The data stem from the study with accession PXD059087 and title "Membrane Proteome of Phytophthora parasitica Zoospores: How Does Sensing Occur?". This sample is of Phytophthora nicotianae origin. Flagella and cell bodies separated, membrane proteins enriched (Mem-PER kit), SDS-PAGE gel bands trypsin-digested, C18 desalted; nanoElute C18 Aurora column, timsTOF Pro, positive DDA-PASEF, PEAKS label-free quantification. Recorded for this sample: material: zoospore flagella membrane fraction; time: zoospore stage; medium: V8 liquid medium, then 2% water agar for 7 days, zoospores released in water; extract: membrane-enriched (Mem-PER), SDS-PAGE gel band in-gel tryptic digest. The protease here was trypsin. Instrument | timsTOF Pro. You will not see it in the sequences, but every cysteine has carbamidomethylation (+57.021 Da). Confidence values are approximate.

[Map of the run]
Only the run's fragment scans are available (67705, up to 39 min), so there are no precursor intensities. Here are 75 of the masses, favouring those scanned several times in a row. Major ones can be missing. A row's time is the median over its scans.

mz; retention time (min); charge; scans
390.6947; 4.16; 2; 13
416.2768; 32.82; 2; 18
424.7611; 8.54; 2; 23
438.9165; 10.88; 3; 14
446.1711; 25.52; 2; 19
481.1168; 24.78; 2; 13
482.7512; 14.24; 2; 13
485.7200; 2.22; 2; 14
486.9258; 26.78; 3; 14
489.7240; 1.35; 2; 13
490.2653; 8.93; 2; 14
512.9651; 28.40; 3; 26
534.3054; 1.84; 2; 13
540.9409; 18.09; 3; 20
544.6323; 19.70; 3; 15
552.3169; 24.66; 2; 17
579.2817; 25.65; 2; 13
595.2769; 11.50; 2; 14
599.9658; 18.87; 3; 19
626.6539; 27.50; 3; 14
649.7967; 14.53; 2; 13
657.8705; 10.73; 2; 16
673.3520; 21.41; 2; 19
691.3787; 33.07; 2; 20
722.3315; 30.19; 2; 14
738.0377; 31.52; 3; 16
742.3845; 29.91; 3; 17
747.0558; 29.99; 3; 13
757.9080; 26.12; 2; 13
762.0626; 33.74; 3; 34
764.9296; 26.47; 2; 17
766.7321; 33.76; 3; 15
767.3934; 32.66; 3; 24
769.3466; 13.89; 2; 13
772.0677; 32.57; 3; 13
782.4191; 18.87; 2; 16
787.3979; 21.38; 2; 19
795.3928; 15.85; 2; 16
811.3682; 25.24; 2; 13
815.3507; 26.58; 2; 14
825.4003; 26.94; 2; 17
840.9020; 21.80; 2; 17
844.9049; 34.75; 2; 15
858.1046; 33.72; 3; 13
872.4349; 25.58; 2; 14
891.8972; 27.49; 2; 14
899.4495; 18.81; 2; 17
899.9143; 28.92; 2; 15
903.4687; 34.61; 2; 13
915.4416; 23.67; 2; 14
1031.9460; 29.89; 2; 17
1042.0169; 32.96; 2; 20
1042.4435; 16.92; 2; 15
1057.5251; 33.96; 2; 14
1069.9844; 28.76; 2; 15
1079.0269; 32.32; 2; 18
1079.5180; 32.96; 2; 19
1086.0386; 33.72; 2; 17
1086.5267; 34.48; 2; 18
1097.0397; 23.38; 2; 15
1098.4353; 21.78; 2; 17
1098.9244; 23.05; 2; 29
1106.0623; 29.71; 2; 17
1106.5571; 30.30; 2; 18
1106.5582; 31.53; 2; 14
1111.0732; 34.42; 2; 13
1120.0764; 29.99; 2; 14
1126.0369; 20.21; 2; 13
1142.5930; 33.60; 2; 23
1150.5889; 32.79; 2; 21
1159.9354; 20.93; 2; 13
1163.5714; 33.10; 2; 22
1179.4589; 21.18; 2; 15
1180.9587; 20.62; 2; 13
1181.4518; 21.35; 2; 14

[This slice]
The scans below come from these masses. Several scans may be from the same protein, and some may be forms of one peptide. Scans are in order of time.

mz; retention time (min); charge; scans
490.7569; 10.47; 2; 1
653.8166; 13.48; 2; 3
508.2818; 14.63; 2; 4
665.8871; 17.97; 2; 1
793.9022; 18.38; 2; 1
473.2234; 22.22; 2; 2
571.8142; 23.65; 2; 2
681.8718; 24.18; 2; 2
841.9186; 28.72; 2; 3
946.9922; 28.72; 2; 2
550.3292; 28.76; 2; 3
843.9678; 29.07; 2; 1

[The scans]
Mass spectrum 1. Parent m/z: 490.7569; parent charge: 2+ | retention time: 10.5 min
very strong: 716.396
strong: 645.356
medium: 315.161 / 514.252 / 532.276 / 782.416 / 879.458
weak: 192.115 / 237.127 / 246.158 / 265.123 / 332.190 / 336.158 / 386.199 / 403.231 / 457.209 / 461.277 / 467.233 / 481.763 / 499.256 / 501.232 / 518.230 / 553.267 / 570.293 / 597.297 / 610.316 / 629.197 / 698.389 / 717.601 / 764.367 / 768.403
Candidates: {"TYAIEANAK": "99%"}
Protein: CSC1/OSCA1-like 7TM region domain-containing protein (L914_17874, W2MFN6)
Labelled peaks:
237.127	a2
265.123	b2
315.161	y3-NH3
332.190	y3
336.158	b3
386.199	y4-NH3
403.231	y4
514.252	y5-H2O
532.276	y5
645.356	y6
698.389	y7-H2O
716.396	y7
879.458	y8

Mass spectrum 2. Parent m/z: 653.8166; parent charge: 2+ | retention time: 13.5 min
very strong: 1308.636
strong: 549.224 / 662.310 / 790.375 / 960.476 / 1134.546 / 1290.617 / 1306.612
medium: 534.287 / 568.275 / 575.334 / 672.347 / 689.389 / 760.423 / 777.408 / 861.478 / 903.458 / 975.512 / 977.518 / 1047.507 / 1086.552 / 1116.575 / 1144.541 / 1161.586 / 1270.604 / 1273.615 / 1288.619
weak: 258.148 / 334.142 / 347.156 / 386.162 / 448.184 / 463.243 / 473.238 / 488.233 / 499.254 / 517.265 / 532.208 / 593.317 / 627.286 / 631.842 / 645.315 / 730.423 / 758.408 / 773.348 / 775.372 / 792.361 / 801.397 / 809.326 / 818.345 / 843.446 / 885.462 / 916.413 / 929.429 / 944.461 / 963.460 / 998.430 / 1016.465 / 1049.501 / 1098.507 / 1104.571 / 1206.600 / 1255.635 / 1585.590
Candidates: no peptide assigned

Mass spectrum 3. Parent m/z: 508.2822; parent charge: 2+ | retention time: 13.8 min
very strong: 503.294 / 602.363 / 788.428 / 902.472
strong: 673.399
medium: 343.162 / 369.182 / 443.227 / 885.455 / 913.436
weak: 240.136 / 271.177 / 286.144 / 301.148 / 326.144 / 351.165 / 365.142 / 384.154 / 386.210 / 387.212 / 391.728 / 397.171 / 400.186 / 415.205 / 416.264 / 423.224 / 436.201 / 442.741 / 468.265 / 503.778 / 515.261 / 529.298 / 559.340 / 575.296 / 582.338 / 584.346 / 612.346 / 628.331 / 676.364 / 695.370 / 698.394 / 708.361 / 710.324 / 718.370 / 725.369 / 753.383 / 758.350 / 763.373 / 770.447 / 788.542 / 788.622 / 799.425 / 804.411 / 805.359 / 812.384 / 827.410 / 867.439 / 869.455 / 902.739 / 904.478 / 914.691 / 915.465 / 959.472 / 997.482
Candidates: {"LNDAVSLQR": "99%"}
Protein: Nuclear pore complex protein Nup54 (AM587_10008548, A0A0W8CL64)
Labelled peaks:
343.162	b3
397.171	b4-NH3
400.186	int(NDAV)
416.264	y3
443.227	y8-NH3²⁺
503.294	y4
602.363	y5
673.399	y6
695.370	b7-H2O
788.428	y7
902.472	y8

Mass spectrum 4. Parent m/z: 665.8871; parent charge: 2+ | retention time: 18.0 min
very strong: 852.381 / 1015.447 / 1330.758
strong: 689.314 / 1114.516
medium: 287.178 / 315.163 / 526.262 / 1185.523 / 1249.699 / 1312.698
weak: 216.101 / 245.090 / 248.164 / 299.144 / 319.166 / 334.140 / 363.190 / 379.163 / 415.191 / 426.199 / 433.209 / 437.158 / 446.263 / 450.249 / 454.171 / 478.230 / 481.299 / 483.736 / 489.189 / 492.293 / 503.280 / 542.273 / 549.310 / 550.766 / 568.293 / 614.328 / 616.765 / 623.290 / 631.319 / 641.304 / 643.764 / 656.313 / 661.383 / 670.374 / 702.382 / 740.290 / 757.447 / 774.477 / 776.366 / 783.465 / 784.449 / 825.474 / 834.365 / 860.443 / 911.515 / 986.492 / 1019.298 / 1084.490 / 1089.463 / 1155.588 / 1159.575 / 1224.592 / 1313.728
Candidates: {"KADELLLQATTK": "90%"}
Protein: CSC1/OSCA1-like 7TM region domain-containing protein (L914_17874, W2MFN6)
Labelled peaks:
248.164	y2
315.163	b3
426.199	b4-H2O
661.383	y6
670.374	b6
757.447	y7-NH3
774.477	y7
783.465	b7
911.515	b8
1330.758	p

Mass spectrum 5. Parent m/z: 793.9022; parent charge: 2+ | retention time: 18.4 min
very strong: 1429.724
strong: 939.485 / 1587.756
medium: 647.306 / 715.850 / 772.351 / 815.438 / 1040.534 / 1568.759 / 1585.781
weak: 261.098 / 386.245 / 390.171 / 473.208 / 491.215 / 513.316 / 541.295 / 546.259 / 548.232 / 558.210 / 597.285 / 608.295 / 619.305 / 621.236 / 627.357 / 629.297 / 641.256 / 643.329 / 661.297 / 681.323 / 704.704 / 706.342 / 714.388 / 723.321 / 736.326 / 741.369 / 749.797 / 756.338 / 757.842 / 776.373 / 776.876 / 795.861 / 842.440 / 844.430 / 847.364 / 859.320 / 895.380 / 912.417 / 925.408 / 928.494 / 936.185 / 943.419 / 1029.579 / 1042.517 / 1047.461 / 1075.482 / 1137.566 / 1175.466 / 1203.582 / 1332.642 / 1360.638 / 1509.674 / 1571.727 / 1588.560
Candidates: {"GVPEYTPPEETPAAK selected as M+1": "85%", "another sequence or form": "15%"}
Protein: Transmembrane protein (AM587_10012644, W2L523)
Labelled peaks:
386.245	y4
546.259	b5
629.297	b6-H2O
647.306	b6
706.342	y13-H2O²⁺
842.440	y8
939.485	y9
1040.534	y10
1203.582	y11
1332.642	y12
1585.781	p

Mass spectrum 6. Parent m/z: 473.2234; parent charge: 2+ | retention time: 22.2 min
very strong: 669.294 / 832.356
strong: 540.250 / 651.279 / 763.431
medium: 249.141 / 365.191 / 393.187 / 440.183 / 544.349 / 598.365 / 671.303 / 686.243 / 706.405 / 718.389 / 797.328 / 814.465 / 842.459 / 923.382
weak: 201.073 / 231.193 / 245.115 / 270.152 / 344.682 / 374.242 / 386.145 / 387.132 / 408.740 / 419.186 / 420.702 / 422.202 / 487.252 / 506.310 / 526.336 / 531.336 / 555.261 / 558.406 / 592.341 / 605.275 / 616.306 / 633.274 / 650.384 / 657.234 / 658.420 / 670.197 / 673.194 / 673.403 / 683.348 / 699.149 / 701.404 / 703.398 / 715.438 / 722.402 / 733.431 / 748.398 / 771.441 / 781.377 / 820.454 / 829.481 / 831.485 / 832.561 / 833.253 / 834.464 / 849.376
Candidates: {"LYEFMDK": "95%"}
Protein: Nuclear pore complex protein Nup54 (AM587_10008548, A0A0W8CL64)
Labelled peaks:
245.115	y2-NH3
393.187	y3
440.183	int(YEF)
540.250	y4
651.279	y5-H2O
669.294	y5
832.356	y6

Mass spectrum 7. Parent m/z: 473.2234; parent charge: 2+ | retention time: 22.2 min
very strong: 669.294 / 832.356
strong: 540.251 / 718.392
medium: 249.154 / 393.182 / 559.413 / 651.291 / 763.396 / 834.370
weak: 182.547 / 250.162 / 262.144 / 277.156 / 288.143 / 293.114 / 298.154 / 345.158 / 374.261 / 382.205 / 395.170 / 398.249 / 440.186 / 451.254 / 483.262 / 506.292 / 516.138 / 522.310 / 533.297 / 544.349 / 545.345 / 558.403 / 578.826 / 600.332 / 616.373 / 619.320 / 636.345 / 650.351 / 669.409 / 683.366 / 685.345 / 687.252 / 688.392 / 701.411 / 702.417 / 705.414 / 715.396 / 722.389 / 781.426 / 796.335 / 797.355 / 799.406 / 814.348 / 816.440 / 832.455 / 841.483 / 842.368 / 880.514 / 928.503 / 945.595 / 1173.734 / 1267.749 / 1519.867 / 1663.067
The same precursor as scan 6 and at about the same time. Shared peaks include scan 6's y3, y4, y5 and y6.
Candidates: {"LYEFMDK": "99%"}
Protein: Nuclear pore complex protein Nup54 (AM587_10008548, A0A0W8CL64)
Labelled peaks:
262.144	y2
277.156	b2
293.114	int(YE)
393.182	y3
440.186	int(YEF)
540.251	y4
669.294	y5
814.348	y6-H2O
832.356	y6

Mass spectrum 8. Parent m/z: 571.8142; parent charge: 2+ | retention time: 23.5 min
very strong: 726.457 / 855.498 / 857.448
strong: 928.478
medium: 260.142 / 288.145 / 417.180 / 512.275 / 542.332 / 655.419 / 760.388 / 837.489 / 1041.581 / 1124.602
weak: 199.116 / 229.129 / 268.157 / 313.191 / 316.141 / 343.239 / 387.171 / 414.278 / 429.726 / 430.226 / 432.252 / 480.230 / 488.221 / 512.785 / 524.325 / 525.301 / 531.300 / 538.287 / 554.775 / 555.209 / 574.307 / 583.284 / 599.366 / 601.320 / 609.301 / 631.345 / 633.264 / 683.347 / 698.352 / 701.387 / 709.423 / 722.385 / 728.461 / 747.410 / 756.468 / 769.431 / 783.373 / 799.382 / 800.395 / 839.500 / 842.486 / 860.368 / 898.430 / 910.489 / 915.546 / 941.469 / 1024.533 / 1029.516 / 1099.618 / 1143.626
Candidates: {"TWEAIQAPVK": "99%"}
Protein: CSC1/OSCA1-like 7TM region domain-containing protein (L914_17874, W2MFN6)
Labelled peaks:
260.142	a2
313.191	int(AIQ)
343.239	y3
387.171	int(WEA)
414.278	y4
417.180	b3
488.221	b4
512.785	y9-NH3²⁺
525.301	y5-NH3
542.332	y5
583.284	b5-H2O
655.419	y6
709.423	y7-NH3
726.457	y7
783.373	b7-NH3
800.395	b7
837.489	y8-H2O
855.498	y8
1041.581	y9

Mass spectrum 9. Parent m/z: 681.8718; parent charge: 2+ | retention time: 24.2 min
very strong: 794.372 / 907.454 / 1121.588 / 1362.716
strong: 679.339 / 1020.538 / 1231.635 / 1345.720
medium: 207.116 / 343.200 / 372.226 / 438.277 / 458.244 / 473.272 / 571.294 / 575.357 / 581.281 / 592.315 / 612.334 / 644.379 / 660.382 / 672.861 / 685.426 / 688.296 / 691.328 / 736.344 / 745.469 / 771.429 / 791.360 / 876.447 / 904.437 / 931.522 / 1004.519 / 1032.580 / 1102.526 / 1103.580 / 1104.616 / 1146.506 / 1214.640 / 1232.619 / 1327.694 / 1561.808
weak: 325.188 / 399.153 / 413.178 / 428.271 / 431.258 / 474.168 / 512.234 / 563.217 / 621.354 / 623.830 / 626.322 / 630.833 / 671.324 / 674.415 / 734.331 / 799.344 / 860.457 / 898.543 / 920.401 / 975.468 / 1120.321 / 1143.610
Candidates: {"LQTLLDSPGQYK": "99%"}
Protein: Nuclear pore complex protein Nup54 (AM587_10008548, A0A0W8CL64)
Labelled peaks:
325.188	b3-H2O
343.200	b3
438.277	b4-H2O
592.315	y5
672.861	p-H2O²⁺
679.339	y6
771.429	b7
794.372	y7
907.454	y8
1020.538	y9
1103.580	y10-H2O
1121.588	y10
1231.635	y11-H2O
1232.619	y11-NH3
Further peaks fit a co-eluting peptide: IMNVIGESVDER, charge 2, m/z 681.34; its peaks: b4 458.244, y6 734.331, y7 791.360, y8 904.437

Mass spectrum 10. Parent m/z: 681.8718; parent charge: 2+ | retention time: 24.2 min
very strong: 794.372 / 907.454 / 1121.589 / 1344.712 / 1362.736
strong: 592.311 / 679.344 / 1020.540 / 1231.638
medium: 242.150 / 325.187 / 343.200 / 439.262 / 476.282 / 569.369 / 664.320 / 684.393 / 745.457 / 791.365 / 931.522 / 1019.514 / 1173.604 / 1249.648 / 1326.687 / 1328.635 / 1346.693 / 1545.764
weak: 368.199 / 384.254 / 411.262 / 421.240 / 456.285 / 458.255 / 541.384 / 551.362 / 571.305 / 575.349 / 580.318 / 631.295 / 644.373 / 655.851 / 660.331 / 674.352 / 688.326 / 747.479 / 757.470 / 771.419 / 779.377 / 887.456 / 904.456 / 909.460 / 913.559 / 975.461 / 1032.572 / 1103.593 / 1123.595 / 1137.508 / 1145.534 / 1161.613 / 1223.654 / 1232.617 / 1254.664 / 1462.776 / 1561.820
Same precursor as scan 9 and at about the same time. The peaks in common include that scan's b3, y5, y6, y7, y8, y9 and y10.
Candidates: {"LQTLLDSPGQYK": "99%"}
Protein: Nuclear pore complex protein Nup54 (AM587_10008548, A0A0W8CL64)
Labelled peaks:
242.150	b2
325.187	b3-H2O
343.200	b3
439.262	b4-NH3
456.285	b4
551.362	b5-H2O
569.369	b5
592.311	y5
679.344	y6
684.393	b6
794.372	y7
907.454	y8
1020.540	y9
1121.589	y10
1231.638	y11-H2O
1232.617	y11-NH3
1249.648	y11
1362.736	p
Further peaks fit a co-eluting peptide: SLETGEAVVLTSR, charge 2, m/z 681.37; its peaks: y4 476.282, y7 745.457, y9 931.522, y10 1032.572, y11 1161.613

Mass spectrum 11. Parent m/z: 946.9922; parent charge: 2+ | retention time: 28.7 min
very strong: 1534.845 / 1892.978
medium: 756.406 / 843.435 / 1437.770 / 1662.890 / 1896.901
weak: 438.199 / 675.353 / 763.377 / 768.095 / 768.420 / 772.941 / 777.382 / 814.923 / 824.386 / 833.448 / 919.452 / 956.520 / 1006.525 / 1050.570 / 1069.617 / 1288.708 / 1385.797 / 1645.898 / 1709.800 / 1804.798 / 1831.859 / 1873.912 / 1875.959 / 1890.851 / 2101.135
Candidates: {"ETQPPPSSLLSPQDLQR": "90%"}
Protein: Nuclear pore complex protein Nup54 (AM587_10008548, A0A0W8CL64)
Labelled peaks:
438.199	b4-H2O
756.406	y6
824.386	b8
843.435	y7
919.452	b9-H2O
956.520	y8
1050.570	b10
1069.617	y9
1437.770	y13
1534.845	y14
1662.890	y15
1892.978	p

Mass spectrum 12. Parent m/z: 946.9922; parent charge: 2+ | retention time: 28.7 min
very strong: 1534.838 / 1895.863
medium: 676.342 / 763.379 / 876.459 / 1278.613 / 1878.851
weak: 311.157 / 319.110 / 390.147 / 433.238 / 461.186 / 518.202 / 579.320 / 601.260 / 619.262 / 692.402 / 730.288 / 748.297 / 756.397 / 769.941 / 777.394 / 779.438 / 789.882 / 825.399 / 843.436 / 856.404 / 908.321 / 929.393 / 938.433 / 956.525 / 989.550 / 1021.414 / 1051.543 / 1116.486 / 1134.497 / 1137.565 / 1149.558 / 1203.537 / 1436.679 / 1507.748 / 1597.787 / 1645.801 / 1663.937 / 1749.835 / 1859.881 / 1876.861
The same precursor as scan 11 and at about the same time. Shared peaks include scan 11's y6, y7, y8 and y14.
Candidates: {"ETQPPPSSLLSPQDLQR": "90%"}
Protein: Nuclear pore complex protein Nup54 (AM587_10008548, A0A0W8CL64)
Labelled peaks:
579.320	int(PPPSSL)
756.397	y6
843.436	y7
956.525	y8
1137.565	b11
1534.838	y14

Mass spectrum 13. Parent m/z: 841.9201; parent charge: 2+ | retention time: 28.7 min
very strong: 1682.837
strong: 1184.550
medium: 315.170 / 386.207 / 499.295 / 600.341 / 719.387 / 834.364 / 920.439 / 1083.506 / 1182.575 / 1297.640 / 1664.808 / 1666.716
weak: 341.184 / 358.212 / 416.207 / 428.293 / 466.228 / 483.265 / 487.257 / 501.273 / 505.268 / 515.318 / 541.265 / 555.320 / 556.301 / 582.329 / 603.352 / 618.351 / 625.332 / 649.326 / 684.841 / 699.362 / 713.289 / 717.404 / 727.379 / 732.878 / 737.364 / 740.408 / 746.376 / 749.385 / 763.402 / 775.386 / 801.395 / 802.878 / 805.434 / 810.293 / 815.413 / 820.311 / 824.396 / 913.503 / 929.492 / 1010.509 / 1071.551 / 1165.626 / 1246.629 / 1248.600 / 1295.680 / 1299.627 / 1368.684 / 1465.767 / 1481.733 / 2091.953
Candidates: {"SNLAITYSDDSVLER": "99%"}
Protein: Phosphodiesterase (L914_18683, W2MCX3)
Labelled peaks:
315.170	b3
358.212	a4
386.207	b4
499.295	b5
582.329	b6-H2O
600.341	b6
603.352	y5
649.326	y11²⁺
684.841	y12²⁺
732.878	y13-NH3²⁺
746.376	b7-NH3
763.402	b7
920.439	y8
1083.506	y9
1184.550	y10
1248.600	b12-H2O
1297.640	y11
1368.684	y12
1682.837	p

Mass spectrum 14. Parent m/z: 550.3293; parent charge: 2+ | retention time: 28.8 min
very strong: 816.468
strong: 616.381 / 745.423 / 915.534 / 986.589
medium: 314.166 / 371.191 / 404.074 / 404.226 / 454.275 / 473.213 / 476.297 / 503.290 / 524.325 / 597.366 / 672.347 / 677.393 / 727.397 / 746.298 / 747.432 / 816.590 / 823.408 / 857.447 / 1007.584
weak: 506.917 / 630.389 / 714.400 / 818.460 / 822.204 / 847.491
Candidates: {"LAVAELVAASR": "99%"}
Protein: CSC1/OSCA1-like 7TM region domain-containing protein (L914_17874, W2MFN6)
Labelled peaks:
404.226	y4
503.290	y5
597.366	b6
616.381	y6
727.397	y7-H2O
745.423	y7
816.468	y8
915.534	y9

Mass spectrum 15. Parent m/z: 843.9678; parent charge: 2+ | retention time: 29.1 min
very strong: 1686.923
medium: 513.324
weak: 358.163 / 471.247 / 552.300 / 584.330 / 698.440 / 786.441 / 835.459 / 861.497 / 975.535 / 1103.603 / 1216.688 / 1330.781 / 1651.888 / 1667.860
Candidates: {"DIELLQNYGKPLQR": "99%"}
Protein: Nuclear pore complex protein Nup54 (AM587_10008548, A0A0W8CL64)
Labelled peaks:
358.163	b3
471.247	b4
513.324	y4
552.300	y9²⁺
584.330	b5
698.440	y6
786.441	y13²⁺
835.459	p-NH3²⁺
861.497	y7
975.535	y8
1103.603	y9
1216.688	y10
1686.923	p

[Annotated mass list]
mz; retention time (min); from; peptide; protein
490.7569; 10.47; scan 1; TYAIEANAK; CSC1/OSCA1-like 7TM region domain-containing protein (W2MFN6)
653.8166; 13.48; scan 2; unknown; -
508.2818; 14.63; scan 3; LNDAVSLQR; Nuclear pore complex protein Nup54 (A0A0W8CL64)
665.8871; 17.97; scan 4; KADELLLQATTK; CSC1/OSCA1-like 7TM region domain-containing protein (W2MFN6)
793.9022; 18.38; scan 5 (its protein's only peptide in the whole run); GVPEYTPPEETPAAK selected as M+1; Transmembrane protein (W2L523) (rests on one peptide)
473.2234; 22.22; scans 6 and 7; LYEFMDK; Nuclear pore complex protein Nup54 (A0A0W8CL64)
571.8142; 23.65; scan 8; TWEAIQAPVK; CSC1/OSCA1-like 7TM region domain-containing protein (W2MFN6)
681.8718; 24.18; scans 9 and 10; LQTLLDSPGQYK; Nuclear pore complex protein Nup54 (A0A0W8CL64)
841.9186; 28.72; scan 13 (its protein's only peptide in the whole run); SNLAITYSDDSVLER; Phosphodiesterase (W2MCX3) (rests on one peptide)
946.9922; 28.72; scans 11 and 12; ETQPPPSSLLSPQDLQR; Nuclear pore complex protein Nup54 (A0A0W8CL64)
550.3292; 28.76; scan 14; LAVAELVAASR; CSC1/OSCA1-like 7TM region domain-containing protein (W2MFN6)
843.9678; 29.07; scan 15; DIELLQNYGKPLQR; Nuclear pore complex protein Nup54 (A0A0W8CL64)

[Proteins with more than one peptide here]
- Scans 1, 4, 8 and 14: 4 peptides of CSC1/OSCA1-like 7TM region domain-containing protein (L914_17874, W2MFN6). These scans cover residues 527-538, 1363-1381 and 1384-1394 of its 1454 residues.
- Scans 3, 6, 7, 9, 10, 11, 12 and 15: 5 peptides of Nuclear pore complex protein Nup54 (AM587_10008548, A0A0W8CL64). These scans cover residues 371-384, 396-407, 410-418 and 422-445 of its 473 residues.